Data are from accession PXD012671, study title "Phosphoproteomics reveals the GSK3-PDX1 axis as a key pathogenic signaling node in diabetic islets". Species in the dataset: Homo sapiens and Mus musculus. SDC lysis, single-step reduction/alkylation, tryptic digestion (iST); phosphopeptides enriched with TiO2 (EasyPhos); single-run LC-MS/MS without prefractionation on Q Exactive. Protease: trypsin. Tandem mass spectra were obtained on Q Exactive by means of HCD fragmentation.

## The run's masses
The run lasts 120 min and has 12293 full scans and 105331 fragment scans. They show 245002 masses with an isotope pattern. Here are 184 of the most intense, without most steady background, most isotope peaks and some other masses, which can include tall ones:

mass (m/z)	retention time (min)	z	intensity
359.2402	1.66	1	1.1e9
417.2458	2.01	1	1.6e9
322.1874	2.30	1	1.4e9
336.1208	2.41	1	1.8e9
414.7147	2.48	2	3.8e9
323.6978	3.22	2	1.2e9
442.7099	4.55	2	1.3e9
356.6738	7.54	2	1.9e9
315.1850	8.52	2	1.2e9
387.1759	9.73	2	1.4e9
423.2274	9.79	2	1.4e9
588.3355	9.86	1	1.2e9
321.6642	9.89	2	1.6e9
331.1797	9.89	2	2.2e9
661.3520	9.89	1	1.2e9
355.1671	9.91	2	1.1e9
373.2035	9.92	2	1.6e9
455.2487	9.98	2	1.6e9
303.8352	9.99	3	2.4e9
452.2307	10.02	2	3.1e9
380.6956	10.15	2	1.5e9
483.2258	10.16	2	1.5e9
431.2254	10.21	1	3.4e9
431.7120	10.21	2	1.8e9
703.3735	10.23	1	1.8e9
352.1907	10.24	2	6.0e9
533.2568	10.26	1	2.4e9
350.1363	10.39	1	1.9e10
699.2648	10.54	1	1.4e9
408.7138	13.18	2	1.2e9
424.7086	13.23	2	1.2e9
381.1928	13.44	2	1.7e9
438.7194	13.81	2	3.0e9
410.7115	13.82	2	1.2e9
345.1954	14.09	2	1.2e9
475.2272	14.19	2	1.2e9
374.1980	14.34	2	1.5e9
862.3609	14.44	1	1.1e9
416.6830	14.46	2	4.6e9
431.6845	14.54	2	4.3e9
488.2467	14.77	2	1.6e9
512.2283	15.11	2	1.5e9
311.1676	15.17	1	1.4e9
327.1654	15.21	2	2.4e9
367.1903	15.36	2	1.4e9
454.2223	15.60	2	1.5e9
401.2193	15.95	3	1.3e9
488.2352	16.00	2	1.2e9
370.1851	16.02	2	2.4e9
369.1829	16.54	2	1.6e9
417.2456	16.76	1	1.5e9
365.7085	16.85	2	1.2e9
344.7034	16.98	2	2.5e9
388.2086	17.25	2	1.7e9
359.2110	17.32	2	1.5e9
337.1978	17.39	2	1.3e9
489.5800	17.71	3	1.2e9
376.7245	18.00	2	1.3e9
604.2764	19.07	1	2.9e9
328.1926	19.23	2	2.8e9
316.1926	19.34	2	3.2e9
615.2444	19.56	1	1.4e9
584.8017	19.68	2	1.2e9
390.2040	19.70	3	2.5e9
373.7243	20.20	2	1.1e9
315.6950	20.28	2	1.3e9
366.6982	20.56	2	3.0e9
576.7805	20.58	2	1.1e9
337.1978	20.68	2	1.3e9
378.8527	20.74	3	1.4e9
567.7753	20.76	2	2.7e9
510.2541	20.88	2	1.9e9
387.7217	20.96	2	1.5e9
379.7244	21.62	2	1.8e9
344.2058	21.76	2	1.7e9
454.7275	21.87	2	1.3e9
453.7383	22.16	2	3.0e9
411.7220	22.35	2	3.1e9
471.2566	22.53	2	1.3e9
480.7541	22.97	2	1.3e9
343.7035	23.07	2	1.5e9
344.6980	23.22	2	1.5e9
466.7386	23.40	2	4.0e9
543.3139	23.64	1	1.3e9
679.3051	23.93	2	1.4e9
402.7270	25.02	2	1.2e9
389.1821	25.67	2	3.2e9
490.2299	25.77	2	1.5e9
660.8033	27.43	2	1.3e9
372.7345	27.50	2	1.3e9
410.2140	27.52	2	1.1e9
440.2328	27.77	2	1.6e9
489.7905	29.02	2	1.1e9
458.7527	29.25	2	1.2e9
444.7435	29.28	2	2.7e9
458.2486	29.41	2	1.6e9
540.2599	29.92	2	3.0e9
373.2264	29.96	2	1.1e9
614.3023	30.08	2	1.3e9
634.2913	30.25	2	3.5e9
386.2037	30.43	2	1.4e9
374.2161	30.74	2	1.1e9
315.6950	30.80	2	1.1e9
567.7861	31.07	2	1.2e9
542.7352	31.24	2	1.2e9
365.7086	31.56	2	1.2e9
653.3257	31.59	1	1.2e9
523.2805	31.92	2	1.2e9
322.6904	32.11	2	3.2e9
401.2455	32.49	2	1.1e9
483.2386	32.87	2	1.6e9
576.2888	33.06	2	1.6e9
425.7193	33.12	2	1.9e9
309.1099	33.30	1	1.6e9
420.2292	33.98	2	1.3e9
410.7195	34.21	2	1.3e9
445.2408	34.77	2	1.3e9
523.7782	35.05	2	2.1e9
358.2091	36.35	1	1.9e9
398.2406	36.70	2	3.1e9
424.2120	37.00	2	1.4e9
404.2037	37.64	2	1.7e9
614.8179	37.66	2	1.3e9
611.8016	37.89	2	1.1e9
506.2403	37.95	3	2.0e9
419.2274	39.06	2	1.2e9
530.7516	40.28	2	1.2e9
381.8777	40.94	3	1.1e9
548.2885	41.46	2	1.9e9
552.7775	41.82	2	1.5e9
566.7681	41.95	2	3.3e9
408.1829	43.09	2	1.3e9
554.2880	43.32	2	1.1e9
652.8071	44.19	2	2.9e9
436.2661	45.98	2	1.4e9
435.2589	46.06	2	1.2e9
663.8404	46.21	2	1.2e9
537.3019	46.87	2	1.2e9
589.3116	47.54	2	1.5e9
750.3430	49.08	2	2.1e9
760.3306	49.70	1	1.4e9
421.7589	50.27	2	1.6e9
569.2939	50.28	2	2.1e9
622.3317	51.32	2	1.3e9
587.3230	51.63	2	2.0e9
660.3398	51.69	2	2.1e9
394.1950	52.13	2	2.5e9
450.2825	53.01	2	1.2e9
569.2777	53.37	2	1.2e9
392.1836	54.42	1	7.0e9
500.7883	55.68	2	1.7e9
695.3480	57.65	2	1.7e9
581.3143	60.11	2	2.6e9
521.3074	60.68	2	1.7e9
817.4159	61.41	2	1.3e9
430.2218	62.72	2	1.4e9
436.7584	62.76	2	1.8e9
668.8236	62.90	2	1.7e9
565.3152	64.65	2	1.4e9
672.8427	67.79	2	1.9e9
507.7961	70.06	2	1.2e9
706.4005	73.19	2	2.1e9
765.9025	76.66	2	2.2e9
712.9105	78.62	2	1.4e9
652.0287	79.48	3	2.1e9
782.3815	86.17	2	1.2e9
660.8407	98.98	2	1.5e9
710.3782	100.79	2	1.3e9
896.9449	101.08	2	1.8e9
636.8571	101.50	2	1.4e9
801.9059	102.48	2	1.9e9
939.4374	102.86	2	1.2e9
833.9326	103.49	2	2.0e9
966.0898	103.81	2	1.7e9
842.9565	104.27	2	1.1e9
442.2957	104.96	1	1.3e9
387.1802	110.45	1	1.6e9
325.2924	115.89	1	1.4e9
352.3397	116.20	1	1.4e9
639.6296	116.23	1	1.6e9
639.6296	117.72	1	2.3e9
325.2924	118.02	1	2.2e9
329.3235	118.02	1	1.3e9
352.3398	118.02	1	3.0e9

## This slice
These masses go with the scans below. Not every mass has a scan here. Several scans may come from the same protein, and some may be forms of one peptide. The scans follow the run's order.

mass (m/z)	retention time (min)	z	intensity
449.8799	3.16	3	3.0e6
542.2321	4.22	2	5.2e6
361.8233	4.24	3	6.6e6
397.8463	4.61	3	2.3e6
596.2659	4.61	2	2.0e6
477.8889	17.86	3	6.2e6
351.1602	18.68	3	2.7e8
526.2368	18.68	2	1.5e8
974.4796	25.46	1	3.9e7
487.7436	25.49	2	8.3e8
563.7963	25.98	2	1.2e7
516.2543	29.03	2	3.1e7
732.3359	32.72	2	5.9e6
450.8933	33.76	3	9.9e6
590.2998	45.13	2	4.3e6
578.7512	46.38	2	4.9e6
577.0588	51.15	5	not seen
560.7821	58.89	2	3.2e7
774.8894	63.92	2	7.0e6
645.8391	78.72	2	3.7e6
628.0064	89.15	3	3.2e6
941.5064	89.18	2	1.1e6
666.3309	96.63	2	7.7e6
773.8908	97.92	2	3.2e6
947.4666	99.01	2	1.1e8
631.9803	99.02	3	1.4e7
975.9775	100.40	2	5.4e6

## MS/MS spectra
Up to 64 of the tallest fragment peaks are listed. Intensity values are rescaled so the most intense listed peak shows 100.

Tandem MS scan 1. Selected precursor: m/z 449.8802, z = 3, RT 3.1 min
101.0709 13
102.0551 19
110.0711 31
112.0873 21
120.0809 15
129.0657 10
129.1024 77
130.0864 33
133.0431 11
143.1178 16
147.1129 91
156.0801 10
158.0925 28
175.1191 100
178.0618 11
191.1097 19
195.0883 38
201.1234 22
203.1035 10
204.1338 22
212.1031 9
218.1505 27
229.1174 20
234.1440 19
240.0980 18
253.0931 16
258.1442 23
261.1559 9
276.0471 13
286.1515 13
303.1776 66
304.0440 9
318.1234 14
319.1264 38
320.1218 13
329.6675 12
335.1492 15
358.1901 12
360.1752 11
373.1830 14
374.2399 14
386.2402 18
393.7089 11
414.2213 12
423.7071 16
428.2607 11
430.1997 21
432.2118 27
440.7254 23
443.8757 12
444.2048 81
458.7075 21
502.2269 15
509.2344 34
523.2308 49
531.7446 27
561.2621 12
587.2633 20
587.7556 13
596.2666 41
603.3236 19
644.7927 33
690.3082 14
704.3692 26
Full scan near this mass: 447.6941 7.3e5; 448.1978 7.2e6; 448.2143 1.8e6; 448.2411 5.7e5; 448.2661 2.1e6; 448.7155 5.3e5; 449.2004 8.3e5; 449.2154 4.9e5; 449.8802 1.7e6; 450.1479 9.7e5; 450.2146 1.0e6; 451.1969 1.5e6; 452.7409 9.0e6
Annotation:
101.07	imm. Q
102.06	imm. E
112.09	imm. R-NH3
158.09	y(1)-NH3
175.12	y(1)
286.15	b(2)
303.18	y(2)
329.67	b(5)^2
373.18	b(3)
423.71	y(6)^2
443.88	prec-H2O^3
444.20	prec-NH3^3
458.71	b(7)^2
502.23	b(4)
523.23	b(8)^2
531.74	y(8)^2
561.26	y(4)
587.26	b(9)^2
587.76	y(9)-NH3^2
596.27	y(9)^2
690.31	y(5)
Putative peptide: RESEREEEQR
Estimated probability: 0.99
Other contenders: n/a

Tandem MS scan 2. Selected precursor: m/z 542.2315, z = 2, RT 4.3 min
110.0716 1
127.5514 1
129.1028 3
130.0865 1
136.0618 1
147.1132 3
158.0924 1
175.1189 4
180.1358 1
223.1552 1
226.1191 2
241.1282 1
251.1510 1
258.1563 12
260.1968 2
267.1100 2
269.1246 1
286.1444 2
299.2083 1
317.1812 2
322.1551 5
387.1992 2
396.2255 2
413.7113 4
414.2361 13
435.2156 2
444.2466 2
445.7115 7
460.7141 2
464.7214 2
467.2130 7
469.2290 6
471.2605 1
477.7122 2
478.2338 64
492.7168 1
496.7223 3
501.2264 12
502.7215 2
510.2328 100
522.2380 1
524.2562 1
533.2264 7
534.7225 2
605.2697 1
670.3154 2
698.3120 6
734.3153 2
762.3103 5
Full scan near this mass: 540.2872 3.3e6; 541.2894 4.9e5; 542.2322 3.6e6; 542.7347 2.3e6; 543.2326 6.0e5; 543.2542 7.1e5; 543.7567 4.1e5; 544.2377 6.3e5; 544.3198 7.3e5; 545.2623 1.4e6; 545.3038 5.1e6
Annotation:
158.09	y(1)-NH3
175.12	y(1)
258.16	a(2)
269.12	b(2)-NH3
322.16	y(2)
387.20	a(3)
445.71	y(7)-CH4SO^2
477.71	y(7)^2
510.23	prec-CH4SO^2
522.24	y(4)
533.23	prec-H2O^2
605.27	y(5)-CH4SO
698.31	b(6)-CH4SO
734.32	a(6)
762.31	b(6)
Putative peptide: EREM[+15.9949]AEM[+15.9949]R
Estimated probability: 0.90
Other contenders: n/a

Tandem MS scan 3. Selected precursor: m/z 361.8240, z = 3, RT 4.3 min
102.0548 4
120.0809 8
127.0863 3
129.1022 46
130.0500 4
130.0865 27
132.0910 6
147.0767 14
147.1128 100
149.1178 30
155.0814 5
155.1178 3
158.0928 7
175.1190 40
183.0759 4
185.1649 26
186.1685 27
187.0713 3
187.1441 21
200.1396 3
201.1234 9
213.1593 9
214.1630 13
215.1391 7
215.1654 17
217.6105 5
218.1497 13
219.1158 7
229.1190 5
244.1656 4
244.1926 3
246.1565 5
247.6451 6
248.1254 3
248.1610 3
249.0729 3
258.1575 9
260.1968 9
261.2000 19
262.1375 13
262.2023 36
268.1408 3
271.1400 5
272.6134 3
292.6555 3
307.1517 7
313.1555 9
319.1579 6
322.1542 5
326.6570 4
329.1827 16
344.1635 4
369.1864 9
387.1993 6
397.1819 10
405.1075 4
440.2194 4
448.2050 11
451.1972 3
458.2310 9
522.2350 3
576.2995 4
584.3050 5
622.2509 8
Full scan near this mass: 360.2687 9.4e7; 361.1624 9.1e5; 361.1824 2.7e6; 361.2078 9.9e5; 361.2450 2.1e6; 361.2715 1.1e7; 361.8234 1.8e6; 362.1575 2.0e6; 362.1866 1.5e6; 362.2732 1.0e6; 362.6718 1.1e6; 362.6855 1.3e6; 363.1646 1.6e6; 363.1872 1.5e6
The same neutral mass as scan 2, in a different charge state and at about the same time. Recurring here: that scan's y(1), y(2) and y(4).
Annotation:
102.05	a(1)
158.09	y(1)-NH3
175.12	y(1)
258.16	a(2)
268.14	b(2)-H2O
272.61	b(4)-H2O^2
322.15	y(2)
387.20	a(3)
397.18	b(3)-H2O
451.20	y(3)
522.24	y(4)
Putative peptide: EREM[+15.9949]AEM[+15.9949]R
Estimated probability: 0.90
Other contenders: n/a

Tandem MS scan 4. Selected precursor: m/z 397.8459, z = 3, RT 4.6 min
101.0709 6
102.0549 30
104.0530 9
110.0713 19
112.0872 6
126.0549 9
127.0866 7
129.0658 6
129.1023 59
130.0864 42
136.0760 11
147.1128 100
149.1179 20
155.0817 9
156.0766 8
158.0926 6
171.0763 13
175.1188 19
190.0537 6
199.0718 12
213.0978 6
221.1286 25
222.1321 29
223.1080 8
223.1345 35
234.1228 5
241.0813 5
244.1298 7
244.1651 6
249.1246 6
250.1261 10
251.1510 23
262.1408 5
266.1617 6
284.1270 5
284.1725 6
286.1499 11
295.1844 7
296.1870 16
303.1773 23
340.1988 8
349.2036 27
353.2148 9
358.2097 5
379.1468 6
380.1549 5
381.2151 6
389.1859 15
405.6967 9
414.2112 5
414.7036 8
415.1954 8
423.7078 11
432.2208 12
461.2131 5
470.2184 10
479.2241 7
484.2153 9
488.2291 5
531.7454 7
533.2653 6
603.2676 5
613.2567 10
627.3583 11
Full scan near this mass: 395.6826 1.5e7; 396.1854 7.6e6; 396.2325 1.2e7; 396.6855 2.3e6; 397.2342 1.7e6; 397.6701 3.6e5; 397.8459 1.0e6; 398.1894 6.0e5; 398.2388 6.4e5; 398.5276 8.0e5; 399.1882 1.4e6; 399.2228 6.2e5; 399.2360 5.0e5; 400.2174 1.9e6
Compared with scan 1, the neutral mass is about 156.10 Da lighter. Recurring here: that scan's y(1), y(2), y(6)^2 and y(8)^2.
Annotation:
101.07	imm. Q
102.05	a(1)
112.09	imm. R-NH3
158.09	y(1)-NH3
175.12	y(1)
199.07	b(2)-H2O
286.15	y(2)-NH3
303.18	y(2)
414.21	y(3)-H2O
414.70	y(6)-H2O^2
415.20	y(3)-NH3
423.71	y(6)^2
432.22	y(3)
479.22	y(7)-H2O^2
484.22	b(4)-H2O
488.23	y(7)^2
531.75	y(8)^2
613.26	b(5)-H2O
Putative peptide: ESEREEEQR
Estimated probability: 0.99
Other contenders: n/a

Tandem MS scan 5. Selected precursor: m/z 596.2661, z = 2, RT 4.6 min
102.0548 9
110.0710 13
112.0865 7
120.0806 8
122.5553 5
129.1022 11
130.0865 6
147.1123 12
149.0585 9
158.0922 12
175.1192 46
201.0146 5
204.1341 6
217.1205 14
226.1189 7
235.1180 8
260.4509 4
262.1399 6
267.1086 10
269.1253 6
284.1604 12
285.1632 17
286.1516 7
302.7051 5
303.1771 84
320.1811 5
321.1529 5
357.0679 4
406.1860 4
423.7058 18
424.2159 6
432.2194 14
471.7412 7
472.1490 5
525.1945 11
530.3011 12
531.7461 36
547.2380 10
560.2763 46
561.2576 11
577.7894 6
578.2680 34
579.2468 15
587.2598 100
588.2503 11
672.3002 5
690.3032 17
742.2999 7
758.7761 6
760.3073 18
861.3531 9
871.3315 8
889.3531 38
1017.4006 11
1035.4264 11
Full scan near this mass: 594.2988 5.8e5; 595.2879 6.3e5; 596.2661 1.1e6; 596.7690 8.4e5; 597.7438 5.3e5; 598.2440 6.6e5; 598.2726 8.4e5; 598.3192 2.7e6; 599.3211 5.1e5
The same neutral mass as scan 4, in a different charge state and at about the same time. Recurring here: that scan's y(1), y(2), y(3), y(6)^2 and y(8)^2.
Annotation:
102.05	a(1)
112.09	imm. R-NH3
158.09	y(1)-NH3
175.12	y(1)
286.15	y(2)-NH3
303.18	y(2)
423.71	y(6)^2
432.22	y(3)
531.75	y(8)^2
561.26	y(4)
587.26	prec-H2O^2
672.30	y(5)-H2O
690.30	y(5)
742.30	b(6)-H2O
760.31	b(6)
861.35	a(7)
871.33	b(7)-H2O
889.35	b(7)
1017.40	b(8)
Putative peptide: ESEREEEQR
Estimated probability: 0.99
Other contenders: n/a

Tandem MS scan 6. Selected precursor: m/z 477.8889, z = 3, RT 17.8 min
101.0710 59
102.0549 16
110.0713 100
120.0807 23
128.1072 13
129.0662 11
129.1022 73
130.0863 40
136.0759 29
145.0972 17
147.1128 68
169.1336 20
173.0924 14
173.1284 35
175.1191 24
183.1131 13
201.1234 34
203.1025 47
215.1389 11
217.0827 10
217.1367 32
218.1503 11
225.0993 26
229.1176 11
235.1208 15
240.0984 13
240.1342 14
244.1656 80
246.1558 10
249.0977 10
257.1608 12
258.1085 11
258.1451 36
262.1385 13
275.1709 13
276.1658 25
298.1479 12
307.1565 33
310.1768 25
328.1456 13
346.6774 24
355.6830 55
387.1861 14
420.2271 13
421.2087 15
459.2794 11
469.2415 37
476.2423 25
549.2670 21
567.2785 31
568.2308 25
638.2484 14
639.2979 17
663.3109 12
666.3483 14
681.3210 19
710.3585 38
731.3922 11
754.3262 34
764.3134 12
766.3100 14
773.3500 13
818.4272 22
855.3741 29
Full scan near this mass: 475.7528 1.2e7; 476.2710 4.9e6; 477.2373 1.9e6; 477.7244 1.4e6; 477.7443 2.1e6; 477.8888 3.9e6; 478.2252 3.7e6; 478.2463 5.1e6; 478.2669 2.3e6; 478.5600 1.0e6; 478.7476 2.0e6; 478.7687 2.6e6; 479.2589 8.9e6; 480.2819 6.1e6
Annotation:
101.07	a(1)
102.05	imm. E
110.07	imm. H
129.07	b(1)
129.10	y(1)-H2O
130.09	y(1)-NH3
136.08	imm. Y
147.11	y(1)
240.10	b(2)-NH3
310.18	y(2)
420.23	y(3)-H2O
421.21	y(3)-NH3
549.27	y(4)-H2O
567.28	y(4)
638.25	b(5)
666.35	y(5)
766.31	b(6)
Putative peptide: [+57.0215]-AQHEDQVEQYK
Estimated probability: 0.75
Other contenders: AQH[+57.0215]EDQVEQYK 0.05; none of these 0.20

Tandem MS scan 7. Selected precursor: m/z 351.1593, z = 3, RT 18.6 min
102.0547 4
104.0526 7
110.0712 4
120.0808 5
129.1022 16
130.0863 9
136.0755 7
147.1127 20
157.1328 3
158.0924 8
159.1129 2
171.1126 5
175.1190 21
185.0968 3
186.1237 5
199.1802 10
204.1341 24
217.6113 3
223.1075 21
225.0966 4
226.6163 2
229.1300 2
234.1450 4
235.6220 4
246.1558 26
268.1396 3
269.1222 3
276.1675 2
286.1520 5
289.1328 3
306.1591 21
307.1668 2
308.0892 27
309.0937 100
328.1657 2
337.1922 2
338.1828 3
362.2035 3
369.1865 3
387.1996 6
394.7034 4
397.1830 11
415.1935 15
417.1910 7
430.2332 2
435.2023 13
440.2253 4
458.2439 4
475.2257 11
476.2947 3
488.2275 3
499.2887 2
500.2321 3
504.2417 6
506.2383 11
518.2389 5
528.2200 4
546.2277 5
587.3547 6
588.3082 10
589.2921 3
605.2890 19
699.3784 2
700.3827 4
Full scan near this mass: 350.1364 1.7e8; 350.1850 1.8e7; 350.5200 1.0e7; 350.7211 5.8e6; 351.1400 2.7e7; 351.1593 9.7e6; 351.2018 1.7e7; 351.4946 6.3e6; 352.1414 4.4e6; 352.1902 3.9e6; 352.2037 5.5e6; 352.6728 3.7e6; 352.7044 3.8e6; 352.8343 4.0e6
Annotation:
102.05	a(1)
104.05	imm. M
158.09	y(1)-NH3
175.12	y(1)
268.14	b(2)-H2O
269.12	b(2)-NH3
286.15	b(2)
289.13	y(2)-NH3
306.16	y(2)
387.20	a(3)
397.18	b(3)-H2O
415.19	b(3)
417.19	y(3)-H2O
435.20	y(3)
488.23	y(4)-H2O
506.24	y(4)
528.22	b(4)-H2O
Putative peptide: EREMAEMR
Estimated probability: 0.99
Other contenders: n/a

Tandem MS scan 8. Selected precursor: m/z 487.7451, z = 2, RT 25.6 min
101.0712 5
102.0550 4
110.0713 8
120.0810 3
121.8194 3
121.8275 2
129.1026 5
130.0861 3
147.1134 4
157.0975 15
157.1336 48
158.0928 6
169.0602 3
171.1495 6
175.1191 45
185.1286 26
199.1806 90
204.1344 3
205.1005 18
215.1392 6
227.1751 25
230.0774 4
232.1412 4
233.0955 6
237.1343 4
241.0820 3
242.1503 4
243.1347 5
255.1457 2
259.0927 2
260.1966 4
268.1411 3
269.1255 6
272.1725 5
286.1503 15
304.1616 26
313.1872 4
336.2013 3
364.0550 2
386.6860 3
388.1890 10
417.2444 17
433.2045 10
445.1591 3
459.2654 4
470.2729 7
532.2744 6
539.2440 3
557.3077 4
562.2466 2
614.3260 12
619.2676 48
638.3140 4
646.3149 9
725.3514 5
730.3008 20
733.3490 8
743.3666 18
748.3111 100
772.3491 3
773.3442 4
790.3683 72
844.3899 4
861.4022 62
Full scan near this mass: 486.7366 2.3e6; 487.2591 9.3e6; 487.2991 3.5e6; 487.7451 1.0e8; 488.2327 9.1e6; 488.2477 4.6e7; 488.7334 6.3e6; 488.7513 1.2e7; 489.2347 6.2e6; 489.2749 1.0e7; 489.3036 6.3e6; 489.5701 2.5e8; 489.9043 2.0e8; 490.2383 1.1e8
Annotation:
102.06	imm. E
158.09	y(1)-NH3
175.12	y(1)
199.18	a(2)
215.14	int(LE-CO)
227.18	b(2)
241.08	int(EE-H2O)
243.13	int(LE)
259.09	int(EE)
286.15	y(2)-H2O
304.16	y(2)
433.20	y(3)
445.16	int(EGEE)
562.25	y(4)
619.27	y(5)
730.30	y(6)-H2O
748.31	y(6)
861.40	y(7)
Putative peptide: LLEGEEER
Estimated probability: 0.99
Other contenders: n/a

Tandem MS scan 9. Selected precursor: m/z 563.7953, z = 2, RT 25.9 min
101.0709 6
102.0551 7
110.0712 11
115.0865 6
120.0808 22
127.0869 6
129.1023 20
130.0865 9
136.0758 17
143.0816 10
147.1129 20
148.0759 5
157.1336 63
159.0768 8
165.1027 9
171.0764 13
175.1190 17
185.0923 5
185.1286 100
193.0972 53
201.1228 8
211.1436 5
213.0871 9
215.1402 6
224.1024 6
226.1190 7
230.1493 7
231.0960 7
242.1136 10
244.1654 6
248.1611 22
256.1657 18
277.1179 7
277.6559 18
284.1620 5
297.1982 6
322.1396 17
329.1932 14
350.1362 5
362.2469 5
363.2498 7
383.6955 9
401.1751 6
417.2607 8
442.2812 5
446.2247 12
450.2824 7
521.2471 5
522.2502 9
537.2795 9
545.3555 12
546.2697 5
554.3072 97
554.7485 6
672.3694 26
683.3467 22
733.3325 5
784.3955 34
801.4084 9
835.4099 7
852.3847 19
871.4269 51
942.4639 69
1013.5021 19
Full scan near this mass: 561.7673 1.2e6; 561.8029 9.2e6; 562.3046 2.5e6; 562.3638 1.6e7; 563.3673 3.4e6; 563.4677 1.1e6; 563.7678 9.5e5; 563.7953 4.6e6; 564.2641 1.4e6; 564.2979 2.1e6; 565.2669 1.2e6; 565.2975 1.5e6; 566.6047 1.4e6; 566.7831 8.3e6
Annotation:
101.07	imm. Q
102.06	imm. E
115.09	int(AA-CO)
143.08	int(AA)
157.13	a(2)
159.08	int(AS)
175.12	y(1)
185.13	b(2)
213.09	int(TE-H2O)
226.12	int(PQ)
231.10	int(TE)
256.17	b(3)
277.66	y(5)^2
329.19	y(3)
383.70	y(7)-H2O^2
537.28	y(5)-NH3
554.31	y(5)
683.35	y(6)
784.40	y(7)
871.43	y(8)
942.46	y(9)
1013.50	y(10)
Putative peptide: LAASTEPQGPR
Estimated probability: 0.99
Other contenders: n/a

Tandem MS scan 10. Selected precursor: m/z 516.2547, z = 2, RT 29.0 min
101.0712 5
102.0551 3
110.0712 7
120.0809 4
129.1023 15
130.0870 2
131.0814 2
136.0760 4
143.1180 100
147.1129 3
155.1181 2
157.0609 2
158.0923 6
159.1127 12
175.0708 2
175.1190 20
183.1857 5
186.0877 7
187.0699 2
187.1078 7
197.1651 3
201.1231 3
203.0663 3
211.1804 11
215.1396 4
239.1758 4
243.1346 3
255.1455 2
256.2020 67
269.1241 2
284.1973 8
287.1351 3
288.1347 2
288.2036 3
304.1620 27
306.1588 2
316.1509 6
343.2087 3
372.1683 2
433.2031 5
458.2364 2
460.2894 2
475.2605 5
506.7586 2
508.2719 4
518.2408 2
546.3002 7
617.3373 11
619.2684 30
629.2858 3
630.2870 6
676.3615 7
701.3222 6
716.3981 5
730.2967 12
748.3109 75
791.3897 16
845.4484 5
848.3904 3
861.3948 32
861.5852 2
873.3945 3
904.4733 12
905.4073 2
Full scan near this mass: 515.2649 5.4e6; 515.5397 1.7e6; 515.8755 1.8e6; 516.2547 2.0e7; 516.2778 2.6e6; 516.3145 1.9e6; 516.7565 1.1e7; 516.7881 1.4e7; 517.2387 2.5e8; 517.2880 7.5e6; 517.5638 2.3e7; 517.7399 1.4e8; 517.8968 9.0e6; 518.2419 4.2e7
Relative to scan 8, this peptide measures about 57.02 Da heavier. Recurring here: that scan's y(1), y(2), y(3), y(5), y(6) and y(7). Shifted by that mass: that scan's b(2) to 284.20.
Annotation:
102.06	imm. E
143.12	a(1)
158.09	y(1)-NH3
175.12	y(1)
187.07	int(EG)
215.14	int(LE-CO)
243.13	int(LE)
256.20	a(2)
284.20	b(2)
287.14	y(2)-NH3
304.16	y(2)
433.20	y(3)
619.27	y(5)
730.30	y(6)-H2O
748.31	y(6)
861.39	y(7)
Putative peptide: [+57.0215]-LLEGEEER
Estimated probability: 0.90
Other contenders: n/a

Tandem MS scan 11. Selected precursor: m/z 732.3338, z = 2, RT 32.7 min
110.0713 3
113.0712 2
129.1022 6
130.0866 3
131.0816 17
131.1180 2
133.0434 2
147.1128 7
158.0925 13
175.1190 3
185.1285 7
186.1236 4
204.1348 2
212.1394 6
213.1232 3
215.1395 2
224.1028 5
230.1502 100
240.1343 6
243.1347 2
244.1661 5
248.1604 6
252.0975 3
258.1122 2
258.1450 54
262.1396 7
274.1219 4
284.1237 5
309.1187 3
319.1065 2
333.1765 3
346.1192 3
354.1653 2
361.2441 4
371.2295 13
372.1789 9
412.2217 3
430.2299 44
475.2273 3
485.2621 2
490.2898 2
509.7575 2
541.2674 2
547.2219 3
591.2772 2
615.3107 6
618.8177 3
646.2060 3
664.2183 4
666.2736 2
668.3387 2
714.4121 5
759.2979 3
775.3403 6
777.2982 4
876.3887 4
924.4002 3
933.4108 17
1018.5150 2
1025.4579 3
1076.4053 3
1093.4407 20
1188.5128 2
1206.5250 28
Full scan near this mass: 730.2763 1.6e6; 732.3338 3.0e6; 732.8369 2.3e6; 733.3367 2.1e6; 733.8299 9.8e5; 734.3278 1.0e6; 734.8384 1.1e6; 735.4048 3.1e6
Annotation:
129.10	y(1)-H2O
130.09	y(1)-NH3
131.08	a(1)
133.04	imm. C(cam)
147.11	y(1)
230.15	a(2)
240.13	b(2)-H2O
258.15	b(2)
262.14	y(2)
274.12	int(LC[+57.0215])
284.12	int(PAD)
319.11	int(C[+57.0215]GT)
333.18	y(3)
346.12	int(C[+57.0215]GQ)
371.23	b(3)
412.22	y(4)-H2O
430.23	y(4)
541.27	y(5)-NH3
547.22	y(10)^2
615.31	y(6)
775.34	y(7)
876.39	y(8)
933.41	y(9)
1076.41	y(10)-NH3
1093.44	y(10)
1188.51	y(11)-H2O
1206.53	y(11)
Putative peptide: [+57.0215]-TVLC[+57.0215]GTC[+57.0215]GQPADK
Estimated probability: 0.65
Other contenders: none of these 0.35

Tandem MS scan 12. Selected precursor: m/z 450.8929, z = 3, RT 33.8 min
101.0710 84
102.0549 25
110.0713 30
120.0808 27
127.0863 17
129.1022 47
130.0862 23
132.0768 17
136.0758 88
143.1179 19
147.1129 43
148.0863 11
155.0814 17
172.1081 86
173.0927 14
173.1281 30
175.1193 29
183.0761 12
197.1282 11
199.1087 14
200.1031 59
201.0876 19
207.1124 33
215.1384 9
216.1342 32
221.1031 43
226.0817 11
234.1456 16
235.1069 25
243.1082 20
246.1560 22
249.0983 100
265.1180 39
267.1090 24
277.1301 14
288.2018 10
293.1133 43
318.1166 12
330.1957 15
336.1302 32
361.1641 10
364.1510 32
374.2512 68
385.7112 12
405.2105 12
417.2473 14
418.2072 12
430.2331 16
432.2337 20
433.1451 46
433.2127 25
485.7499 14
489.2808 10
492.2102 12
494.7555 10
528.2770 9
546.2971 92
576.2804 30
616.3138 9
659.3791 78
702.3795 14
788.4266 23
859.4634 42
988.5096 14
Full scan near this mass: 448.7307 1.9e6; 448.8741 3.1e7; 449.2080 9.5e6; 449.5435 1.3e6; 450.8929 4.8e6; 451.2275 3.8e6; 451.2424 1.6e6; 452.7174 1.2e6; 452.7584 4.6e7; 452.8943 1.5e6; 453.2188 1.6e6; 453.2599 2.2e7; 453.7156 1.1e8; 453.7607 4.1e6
Annotation:
101.07	a(1)
102.05	imm. E
129.10	y(1)-H2O
130.09	y(1)-NH3
136.08	imm. Y
147.11	y(1)
172.11	a(2)
173.09	int(EA-CO)
183.08	int(EA-H2O)
200.10	b(2)
201.09	int(EA)
207.11	int(AY-CO)
235.11	int(AY)
265.12	int(YE-CO)
293.11	int(YE)
330.20	y(6)^2
364.15	int(AYE)
374.25	y(3)
385.71	y(7)-H2O^2
430.23	y(8)^2
485.75	y(9)-H2O^2
489.28	y(4)
492.21	b(4)
494.76	y(9)^2
546.30	y(5)
576.28	y(10)^2
659.38	y(6)
788.43	y(7)
859.46	y(8)
988.51	y(9)
Putative peptide: [+57.0215]-AAYEAELGDARK
Estimated probability: 0.70
Other contenders: none of these 0.30

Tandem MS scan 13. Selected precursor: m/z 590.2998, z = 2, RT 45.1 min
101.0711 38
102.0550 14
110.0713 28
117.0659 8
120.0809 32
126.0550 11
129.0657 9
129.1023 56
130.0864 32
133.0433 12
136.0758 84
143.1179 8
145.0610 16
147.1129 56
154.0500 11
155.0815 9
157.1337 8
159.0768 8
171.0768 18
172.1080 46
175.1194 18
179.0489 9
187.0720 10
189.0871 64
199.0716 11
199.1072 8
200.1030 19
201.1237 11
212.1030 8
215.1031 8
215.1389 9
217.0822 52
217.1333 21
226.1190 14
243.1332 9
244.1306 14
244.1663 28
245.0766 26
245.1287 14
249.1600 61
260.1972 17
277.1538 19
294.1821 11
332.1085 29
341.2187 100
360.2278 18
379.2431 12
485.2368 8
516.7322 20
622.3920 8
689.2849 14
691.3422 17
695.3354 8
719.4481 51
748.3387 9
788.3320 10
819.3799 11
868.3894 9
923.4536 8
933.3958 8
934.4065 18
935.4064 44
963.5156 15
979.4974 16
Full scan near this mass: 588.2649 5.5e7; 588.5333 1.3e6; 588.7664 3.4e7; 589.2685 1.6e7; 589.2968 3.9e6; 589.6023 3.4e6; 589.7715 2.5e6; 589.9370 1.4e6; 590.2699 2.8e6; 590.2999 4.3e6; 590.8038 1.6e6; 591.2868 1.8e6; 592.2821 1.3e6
Annotation:
102.06	imm. E
129.10	y(1)-H2O
130.09	y(1)-NH3
147.11	y(1)
189.09	a(2)
199.07	b(2)-H2O
217.08	b(2)
244.17	y(2)
332.11	b(3)
341.22	y(3)
360.23	y(7)^2
622.39	y(6)
719.45	y(7)
963.52	y(9)
Putative peptide: SEDEPPALPPK
Estimated probability: 0.99
Other contenders: n/a

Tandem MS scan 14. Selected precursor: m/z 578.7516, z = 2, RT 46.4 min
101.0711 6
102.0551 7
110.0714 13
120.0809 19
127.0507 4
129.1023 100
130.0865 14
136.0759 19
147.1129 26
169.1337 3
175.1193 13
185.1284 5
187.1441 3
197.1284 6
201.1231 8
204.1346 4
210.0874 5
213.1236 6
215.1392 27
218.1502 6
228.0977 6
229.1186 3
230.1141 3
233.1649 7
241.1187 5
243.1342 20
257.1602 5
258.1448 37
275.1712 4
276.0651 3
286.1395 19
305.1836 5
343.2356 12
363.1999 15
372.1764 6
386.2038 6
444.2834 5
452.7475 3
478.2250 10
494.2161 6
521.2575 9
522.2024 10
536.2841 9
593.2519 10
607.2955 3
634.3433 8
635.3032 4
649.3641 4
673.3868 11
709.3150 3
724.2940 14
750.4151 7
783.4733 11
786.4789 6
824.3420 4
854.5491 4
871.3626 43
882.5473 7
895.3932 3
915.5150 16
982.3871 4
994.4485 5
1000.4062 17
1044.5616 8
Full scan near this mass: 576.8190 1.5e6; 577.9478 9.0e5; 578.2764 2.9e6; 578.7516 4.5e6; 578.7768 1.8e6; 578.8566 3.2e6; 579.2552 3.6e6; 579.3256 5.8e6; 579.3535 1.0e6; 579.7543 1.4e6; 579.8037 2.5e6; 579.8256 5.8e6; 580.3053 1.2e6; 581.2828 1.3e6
Annotation:
102.06	imm. E
120.08	imm. F
129.10	a(1)
175.12	y(1)
258.14	a(2)
286.14	b(2)
363.20	y(3)
478.23	y(4)
593.25	y(5)
724.29	y(6)
871.36	y(7)
982.39	b(8)
1000.41	y(8)
Putative peptide: [+57.0215]-VEFMDDTSR
Estimated probability: 0.85
Other contenders: none of these 0.15

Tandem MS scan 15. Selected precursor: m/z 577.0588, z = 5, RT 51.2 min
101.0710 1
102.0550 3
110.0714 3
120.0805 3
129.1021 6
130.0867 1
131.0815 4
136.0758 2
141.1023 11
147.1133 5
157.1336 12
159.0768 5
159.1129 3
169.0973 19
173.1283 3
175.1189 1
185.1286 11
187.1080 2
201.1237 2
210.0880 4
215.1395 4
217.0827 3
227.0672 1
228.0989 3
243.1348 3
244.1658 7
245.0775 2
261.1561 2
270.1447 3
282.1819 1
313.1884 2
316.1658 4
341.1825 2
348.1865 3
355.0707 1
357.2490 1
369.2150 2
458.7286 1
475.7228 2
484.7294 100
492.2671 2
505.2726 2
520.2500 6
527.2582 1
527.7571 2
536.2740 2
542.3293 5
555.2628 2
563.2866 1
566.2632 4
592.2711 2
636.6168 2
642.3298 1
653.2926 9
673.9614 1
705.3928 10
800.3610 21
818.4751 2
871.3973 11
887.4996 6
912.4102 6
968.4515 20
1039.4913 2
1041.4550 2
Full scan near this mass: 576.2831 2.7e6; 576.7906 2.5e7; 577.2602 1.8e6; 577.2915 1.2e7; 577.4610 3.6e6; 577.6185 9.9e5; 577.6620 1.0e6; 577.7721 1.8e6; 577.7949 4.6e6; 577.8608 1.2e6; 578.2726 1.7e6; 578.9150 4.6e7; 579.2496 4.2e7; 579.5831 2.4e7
Annotation: nothing assigned
Putative peptide: not identified

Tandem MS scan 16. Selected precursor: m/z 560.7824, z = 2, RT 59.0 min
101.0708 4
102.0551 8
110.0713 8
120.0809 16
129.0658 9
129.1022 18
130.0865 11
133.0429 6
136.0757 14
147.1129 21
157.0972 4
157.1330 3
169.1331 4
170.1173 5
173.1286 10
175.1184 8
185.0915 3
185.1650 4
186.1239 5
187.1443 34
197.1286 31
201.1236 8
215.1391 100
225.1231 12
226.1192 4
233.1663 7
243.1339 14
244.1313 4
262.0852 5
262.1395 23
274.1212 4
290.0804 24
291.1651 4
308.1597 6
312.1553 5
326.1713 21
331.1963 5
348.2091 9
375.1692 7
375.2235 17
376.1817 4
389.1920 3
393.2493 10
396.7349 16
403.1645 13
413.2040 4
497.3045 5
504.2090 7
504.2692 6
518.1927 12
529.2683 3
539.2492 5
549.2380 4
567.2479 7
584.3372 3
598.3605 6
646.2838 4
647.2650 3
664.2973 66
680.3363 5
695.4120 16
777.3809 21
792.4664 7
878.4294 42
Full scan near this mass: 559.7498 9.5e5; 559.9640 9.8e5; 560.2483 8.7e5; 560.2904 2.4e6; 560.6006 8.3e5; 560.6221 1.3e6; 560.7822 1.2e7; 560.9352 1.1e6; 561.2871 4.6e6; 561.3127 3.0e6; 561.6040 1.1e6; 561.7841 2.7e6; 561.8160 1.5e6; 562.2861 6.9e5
Annotation:
102.06	imm. E
129.10	y(1)-H2O
130.09	y(1)-NH3
133.04	imm. C(cam)
147.11	y(1)
187.14	a(2)
197.13	b(2)-H2O
215.14	b(2)
225.12	int(EL-H2O)
243.13	int(EL)
262.09	int(C[+57.0215]E-CO)
274.12	int(LC[+57.0215])
290.08	int(C[+57.0215]E)
326.17	b(3)-H2O
375.22	y(3)
389.19	y(6)^2
403.16	int(ELC[+57.0215])
504.21	int(TELC[+57.0215])
504.27	y(4)
518.19	int(C[+57.0215]EEV)
646.28	y(5)-H2O
647.27	y(5)-NH3
664.30	y(5)
777.38	y(6)
Putative peptide: LTELC[+57.0215]EEVK
Estimated probability: 0.99
Other contenders: n/a

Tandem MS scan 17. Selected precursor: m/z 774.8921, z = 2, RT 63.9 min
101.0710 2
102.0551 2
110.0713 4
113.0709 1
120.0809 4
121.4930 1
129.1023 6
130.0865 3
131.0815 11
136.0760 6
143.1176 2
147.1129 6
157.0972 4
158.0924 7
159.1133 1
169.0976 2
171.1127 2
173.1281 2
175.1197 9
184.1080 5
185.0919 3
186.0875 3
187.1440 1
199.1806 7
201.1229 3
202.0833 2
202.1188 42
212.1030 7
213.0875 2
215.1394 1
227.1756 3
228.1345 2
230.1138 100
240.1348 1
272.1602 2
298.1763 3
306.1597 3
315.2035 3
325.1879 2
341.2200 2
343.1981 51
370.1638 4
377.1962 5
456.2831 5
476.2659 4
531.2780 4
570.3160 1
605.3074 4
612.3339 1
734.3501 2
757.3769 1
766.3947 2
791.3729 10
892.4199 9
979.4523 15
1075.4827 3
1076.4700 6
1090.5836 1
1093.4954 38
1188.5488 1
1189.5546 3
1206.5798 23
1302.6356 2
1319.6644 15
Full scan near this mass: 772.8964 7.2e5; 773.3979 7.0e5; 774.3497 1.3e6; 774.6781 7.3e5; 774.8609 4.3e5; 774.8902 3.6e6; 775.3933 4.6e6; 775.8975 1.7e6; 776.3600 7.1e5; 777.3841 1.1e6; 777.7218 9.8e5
Annotation:
102.06	imm. E
131.08	a(1)
143.12	int(VA-CO)
158.09	y(1)-NH3
171.11	int(VA)
175.12	y(1)
199.18	int(LI-CO)
202.08	int(NS)
202.12	a(2)
212.10	b(2)-H2O
227.18	int(LI)
228.13	int(IN)
230.11	b(2)
306.16	y(2)
315.20	a(3)
325.19	b(3)-H2O
341.22	int(LIN)
343.20	b(3)
377.20	y(3)
456.28	b(4)
476.27	y(4)
605.31	y(5)
734.35	y(6)
791.37	y(7)
892.42	y(8)
979.45	y(9)
1075.48	y(10)-H2O
1076.47	y(10)-NH3
1093.50	y(10)
1189.55	y(11)-NH3
1206.58	y(11)
1302.64	y(12)-NH3
1319.66	y(12)
Putative peptide: [+57.0215]-TALINSTGEEVAMR
Estimated probability: 0.60
Other contenders: none of these 0.40

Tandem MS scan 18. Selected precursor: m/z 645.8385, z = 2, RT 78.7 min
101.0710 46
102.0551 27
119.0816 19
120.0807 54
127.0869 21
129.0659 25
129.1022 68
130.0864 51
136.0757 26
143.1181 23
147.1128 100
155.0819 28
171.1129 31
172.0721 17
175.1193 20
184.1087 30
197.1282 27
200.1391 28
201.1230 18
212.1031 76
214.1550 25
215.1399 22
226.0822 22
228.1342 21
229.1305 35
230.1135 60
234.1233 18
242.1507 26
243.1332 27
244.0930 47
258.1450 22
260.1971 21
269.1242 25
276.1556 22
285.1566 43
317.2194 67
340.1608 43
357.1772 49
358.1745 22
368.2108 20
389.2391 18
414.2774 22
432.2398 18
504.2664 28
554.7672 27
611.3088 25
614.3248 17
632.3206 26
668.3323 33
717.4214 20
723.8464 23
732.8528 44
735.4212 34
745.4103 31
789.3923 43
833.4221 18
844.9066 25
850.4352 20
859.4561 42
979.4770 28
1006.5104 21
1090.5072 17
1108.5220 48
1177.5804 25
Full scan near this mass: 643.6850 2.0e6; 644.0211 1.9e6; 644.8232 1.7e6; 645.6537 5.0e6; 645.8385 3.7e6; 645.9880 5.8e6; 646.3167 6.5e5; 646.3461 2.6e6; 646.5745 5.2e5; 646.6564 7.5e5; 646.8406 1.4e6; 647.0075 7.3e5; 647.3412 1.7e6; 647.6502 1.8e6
Annotation:
101.07	imm. Q
102.06	imm. E
120.08	imm. F
129.10	y(1)-H2O
130.09	y(1)-NH3
143.12	a(2)
147.11	y(1)
171.11	b(2)
258.15	y(2)-H2O
276.16	y(2)
285.16	b(3)
357.18	int(LQD)
389.24	y(3)
504.27	y(4)
632.32	y(5)
745.41	y(6)
859.46	y(7)
1006.51	y(8)
1177.58	y(10)
Putative peptide: LGNFNLQDIEK
Estimated probability: 0.99
Other contenders: n/a
Probable second peptide in the scan: AGTQIENIEEDFRDGLK (3+), giving b(2) 129.07, b(3) 230.11, y(2) 260.20, y(3) 317.22, b(4) 358.17, y(9) 1108.52

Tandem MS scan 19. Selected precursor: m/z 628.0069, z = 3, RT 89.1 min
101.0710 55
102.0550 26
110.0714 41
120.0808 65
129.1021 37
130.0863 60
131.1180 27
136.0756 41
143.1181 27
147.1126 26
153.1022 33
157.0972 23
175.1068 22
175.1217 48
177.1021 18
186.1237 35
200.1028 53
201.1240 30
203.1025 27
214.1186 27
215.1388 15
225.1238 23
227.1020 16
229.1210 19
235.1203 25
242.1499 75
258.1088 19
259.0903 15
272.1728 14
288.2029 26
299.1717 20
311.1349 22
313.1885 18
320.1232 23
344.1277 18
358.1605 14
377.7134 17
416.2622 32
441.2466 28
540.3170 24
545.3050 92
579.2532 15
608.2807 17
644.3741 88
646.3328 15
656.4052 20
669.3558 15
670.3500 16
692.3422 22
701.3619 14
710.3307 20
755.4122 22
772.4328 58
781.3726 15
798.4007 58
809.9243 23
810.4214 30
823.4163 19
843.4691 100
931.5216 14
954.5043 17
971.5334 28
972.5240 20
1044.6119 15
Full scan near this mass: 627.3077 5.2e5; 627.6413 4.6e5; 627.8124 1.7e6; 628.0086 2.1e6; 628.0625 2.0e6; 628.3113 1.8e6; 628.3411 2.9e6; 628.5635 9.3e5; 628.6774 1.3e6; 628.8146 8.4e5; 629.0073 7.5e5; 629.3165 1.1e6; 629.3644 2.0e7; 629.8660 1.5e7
Annotation:
101.07	imm. Q
102.06	imm. E
175.12	y(1)
200.10	int(QA)
201.12	int(VE-CO)
225.12	b(2)-NH3
229.12	int(VE)
242.15	b(2)
258.11	int(EQ)
288.20	y(2)
299.17	int(AQV)
313.19	b(3)
358.16	int(VEE)
377.71	y(6)-H2O^2
416.26	y(3)
441.25	b(4)
540.32	b(5)
545.31	y(4)
644.37	y(5)
669.36	b(6)
755.41	y(6)-NH3
772.43	y(6)
781.37	b(7)-NH3
798.40	b(7)
843.47	y(7)
954.50	y(8)-NH3
971.53	y(8)
Putative peptide: LQAQVEELQAQVEQLR
Estimated probability: 0.99
Other contenders: n/a

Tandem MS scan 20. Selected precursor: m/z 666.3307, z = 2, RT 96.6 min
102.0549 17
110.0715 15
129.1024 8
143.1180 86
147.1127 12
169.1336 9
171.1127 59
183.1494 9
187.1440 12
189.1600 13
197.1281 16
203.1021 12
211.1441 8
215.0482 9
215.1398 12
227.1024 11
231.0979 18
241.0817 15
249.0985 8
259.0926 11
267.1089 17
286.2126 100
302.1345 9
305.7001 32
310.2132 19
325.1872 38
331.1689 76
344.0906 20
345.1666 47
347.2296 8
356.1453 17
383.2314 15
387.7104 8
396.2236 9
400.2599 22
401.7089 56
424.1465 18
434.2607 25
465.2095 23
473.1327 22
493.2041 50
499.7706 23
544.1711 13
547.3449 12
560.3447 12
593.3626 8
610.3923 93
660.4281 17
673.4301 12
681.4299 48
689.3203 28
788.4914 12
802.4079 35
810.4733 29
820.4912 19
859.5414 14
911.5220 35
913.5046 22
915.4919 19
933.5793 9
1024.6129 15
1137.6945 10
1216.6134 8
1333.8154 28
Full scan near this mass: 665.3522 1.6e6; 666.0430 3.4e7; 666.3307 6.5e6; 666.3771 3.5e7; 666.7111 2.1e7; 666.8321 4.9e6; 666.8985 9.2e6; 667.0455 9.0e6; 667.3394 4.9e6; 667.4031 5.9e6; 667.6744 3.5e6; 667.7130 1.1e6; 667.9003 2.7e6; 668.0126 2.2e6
Annotation:
102.05	imm. E
129.10	y(1)-H2O
147.11	y(1)
215.05	b(2)
344.09	b(3)
347.23	y(3)
434.26	y(4)
473.13	b(4)
544.17	b(5)
547.34	y(5)
660.43	y(6)
788.49	y(7)
Putative peptide: C[+39.9949]AEEAQLISSLK
Estimated probability: 0.40
Other contenders: none of these 0.60

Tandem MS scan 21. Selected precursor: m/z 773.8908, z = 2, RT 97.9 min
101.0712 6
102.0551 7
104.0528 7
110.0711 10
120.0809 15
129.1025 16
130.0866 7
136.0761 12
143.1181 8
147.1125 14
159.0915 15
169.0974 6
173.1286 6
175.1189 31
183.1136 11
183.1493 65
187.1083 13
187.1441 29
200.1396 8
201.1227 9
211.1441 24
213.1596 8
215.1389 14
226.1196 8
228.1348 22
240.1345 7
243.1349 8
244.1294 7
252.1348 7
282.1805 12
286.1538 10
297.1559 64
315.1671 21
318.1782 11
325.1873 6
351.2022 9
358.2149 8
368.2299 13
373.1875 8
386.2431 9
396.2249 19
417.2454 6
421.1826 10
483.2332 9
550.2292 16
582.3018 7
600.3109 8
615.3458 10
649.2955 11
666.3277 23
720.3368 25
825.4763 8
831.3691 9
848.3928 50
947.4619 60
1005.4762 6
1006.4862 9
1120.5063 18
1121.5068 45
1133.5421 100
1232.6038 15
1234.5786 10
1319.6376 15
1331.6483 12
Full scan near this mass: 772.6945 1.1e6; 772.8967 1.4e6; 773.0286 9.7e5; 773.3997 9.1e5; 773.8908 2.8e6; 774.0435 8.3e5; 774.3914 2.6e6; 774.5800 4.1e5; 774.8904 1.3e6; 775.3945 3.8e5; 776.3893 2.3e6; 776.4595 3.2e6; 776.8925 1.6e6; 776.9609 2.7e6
Annotation:
101.07	a(2)
102.06	imm. E
104.05	imm. M
159.09	imm. W
169.10	int(VS-H2O)
175.12	y(1)
187.11	int(VS)
200.14	a(3)
226.12	int(GVS-H2O)
228.13	b(3)
244.13	int(GVS)
286.15	int(VW)
297.16	b(4)-H2O
315.17	b(4)
373.19	int(SVW)
396.22	b(5)-H2O
421.18	y(3)
550.23	y(4)
582.30	b(6)-H2O
600.31	b(6)
649.30	y(5)
720.34	y(6)
831.37	y(7)-NH3
848.39	y(7)
947.46	y(8)
1133.54	y(9)
1232.60	y(10)
1319.64	y(11)
Putative peptide: AGVSVWVQAVEMDR
Estimated probability: 0.99
Other contenders: n/a

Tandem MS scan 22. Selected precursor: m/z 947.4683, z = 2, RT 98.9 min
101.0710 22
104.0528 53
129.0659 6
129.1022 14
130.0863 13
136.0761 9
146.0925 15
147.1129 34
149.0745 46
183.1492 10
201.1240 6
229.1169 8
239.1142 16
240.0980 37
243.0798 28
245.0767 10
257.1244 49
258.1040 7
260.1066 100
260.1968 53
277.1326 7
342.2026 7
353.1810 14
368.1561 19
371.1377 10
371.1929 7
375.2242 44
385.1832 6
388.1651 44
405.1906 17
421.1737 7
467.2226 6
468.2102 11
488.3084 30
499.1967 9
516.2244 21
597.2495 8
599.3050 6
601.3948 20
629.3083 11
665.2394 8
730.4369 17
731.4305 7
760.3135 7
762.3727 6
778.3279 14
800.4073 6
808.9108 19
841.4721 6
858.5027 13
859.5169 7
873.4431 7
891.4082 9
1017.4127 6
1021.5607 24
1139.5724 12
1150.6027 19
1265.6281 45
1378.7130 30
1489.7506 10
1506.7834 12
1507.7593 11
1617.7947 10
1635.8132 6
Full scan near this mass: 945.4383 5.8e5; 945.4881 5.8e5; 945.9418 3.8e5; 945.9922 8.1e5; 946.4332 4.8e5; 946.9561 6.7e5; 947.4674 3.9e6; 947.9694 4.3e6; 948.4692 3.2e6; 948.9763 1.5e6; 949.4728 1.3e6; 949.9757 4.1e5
Annotation:
101.07	imm. Q
104.05	imm. M
129.10	y(1)-H2O
130.09	y(1)-NH3
136.08	imm. Y
147.11	y(1)
201.12	int(LD-CO)
229.12	int(LD)
243.08	b(2)-NH3
245.08	int(DE)
257.12	int(QQ)
260.11	b(2)
260.20	y(2)
342.20	int(LLD)
353.18	int(QEL-H2O)
371.14	b(3)-NH3
371.19	int(QEL)
375.22	y(3)
385.18	int(QQQ)
388.17	b(3)
421.17	int(EYQ)
488.31	y(4)
499.20	b(4)-NH3
516.22	b(4)
601.39	y(5)
629.31	b(5)
730.44	y(6)
808.91	y(13)-H2O^2
841.47	y(7)-NH3
858.50	y(7)
873.44	y(14)-NH3^2
1021.56	y(8)
1150.60	y(9)
1265.63	y(10)
1378.71	y(11)
1489.75	y(12)-NH3
1506.78	y(12)
1617.79	y(13)-NH3
Putative peptide: MQQQLDEYQELLDIK
Estimated probability: 0.99
Other contenders: n/a

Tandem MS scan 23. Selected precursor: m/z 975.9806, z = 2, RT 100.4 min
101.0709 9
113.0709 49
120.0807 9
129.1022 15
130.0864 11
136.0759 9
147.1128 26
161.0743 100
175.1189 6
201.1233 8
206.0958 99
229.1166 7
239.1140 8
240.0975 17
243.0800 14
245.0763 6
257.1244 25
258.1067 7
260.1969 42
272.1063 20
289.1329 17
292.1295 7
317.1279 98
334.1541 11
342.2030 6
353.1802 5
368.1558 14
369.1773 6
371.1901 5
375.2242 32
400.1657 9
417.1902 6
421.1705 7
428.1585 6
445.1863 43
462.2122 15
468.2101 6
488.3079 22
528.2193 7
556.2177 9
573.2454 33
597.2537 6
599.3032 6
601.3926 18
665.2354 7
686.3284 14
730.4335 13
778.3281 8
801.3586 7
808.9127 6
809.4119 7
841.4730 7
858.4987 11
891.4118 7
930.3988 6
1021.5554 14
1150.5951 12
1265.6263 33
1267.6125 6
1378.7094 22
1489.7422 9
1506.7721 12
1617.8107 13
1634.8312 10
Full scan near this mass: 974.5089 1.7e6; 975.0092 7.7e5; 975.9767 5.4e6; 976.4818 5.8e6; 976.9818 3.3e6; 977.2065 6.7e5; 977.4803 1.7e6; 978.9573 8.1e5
Against scan 22, this peptide measures about 57.02 Da heavier. Shared peaks include that scan's y(5), y(6), y(7), y(8), y(9), y(10), y(11) and y(12). Moved by the same mass: that scan's b(2) to 317.13, b(3) to 445.19, b(4) to 573.25, b(5) to 686.33.
Annotation:
101.07	imm. Q
129.10	y(1)-H2O
130.09	y(1)-NH3
136.08	imm. Y
147.11	y(1)
161.07	a(1)
201.12	int(LD-CO)
229.12	int(LD)
240.10	int(QE-H2O)
245.08	int(DE)
257.12	int(QQ)
258.11	int(QE)
260.20	y(2)
289.13	a(2)
292.13	int(YQ)
317.13	b(2)
342.20	int(LLD)
353.18	int(QEL-H2O)
371.19	int(QEL)
375.22	y(3)
417.19	a(3)
421.17	int(EYQ)
428.16	b(3)-NH3
445.19	b(3)
488.31	y(4)
556.22	b(4)-NH3
573.25	b(4)
601.39	y(5)
686.33	b(5)
730.43	y(6)
801.36	b(6)
808.91	y(13)-H2O^2
809.41	y(13)-NH3^2
841.47	y(7)-NH3
858.50	y(7)
930.40	b(7)
1021.56	y(8)
1150.60	y(9)
1265.63	y(10)
1378.71	y(11)
1489.74	y(12)-NH3
1506.77	y(12)
1617.81	y(13)-NH3
1634.83	y(13)
Putative peptide: [+57.0215]-MQQQLDEYQELLDIK
Estimated probability: 0.70
Other contenders: none of these 0.30

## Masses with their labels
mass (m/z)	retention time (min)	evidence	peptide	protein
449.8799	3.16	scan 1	RESEREEEQR	EPS15
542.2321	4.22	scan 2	EREM[+15.9949]AEM[+15.9949]R	LMNA
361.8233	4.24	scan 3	EREM[+15.9949]AEM[+15.9949]R	LMNA
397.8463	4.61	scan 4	ESEREEEQR	EPS15
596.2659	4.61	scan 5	ESEREEEQR	EPS15
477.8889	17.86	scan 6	[+57.0215]-AQHEDQVEQYK (site uncertain)	LMNA
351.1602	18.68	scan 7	EREMAEMR	LMNA
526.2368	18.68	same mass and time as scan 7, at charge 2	EREMAEMR	LMNA
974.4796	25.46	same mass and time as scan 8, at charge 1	LLEGEEER	LMNA (or a close relative)
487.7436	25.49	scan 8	LLEGEEER	LMNA (or a close relative)
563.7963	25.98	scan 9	LAASTEPQGPR	STARD10
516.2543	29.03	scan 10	[+57.0215]-LLEGEEER	LMNA (or a close relative)
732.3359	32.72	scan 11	[+57.0215]-TVLC[+57.0215]GTC[+57.0215]GQPADK (uncertain)	LMNA, if the peptide is right
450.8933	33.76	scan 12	[+57.0215]-AAYEAELGDARK (uncertain)	LMNA, if the peptide is right
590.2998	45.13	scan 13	SEDEPPALPPK	EPS15
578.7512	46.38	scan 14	[+57.0215]-VEFMDDTSR	RPS28
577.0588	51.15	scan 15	not assigned	-
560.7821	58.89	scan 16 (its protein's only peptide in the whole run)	LTELC[+57.0215]EEVK	FAM135A (rests on one peptide)
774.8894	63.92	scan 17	[+57.0215]-TALINSTGEEVAMR (uncertain)	LMNA, if the peptide is right
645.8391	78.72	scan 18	LGNFNLQDIEK	TUT7
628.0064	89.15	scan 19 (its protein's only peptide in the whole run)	LQAQVEELQAQVEQLR	CDR2L (rests on one peptide)
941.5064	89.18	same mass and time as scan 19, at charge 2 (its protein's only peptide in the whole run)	LQAQVEELQAQVEQLR	CDR2L (rests on one peptide)
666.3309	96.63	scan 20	C[+39.9949]AEEAQLISSLK (only a guess)	EPS15, if the peptide is right
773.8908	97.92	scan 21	AGVSVWVQAVEMDR	STARD10
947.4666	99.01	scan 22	MQQQLDEYQELLDIK	LMNA
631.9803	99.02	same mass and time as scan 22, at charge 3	MQQQLDEYQELLDIK	LMNA
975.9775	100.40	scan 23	[+57.0215]-MQQQLDEYQELLDIK (uncertain)	LMNA, if the peptide is right

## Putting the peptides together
- Scans 1, 4, 5 and 13: 3 peptides of Epidermal growth factor receptor substrate 15 (EPS15, P42566). These scans cover residues 764-774 and 861-870 of its 896 residues. Scan 20 may belong here too.
- Scans 2, 3, 6, 7, 8, 10 and 22: 4 peptides of Prelamin-A/C (LMNA, P02545). These scans cover residues 250-260, 342-349, 352-366 and 379-386 of its 664 residues. 1 of the peptides could also come from a close relative. Scans 11, 12, 17 and 23 may belong here too.
- Scans 9 and 21: 2 peptides of START domain-containing protein 10 (STARD10, Q9Y365). These scans cover residues 4-14 and 50-63 of its 291 residues.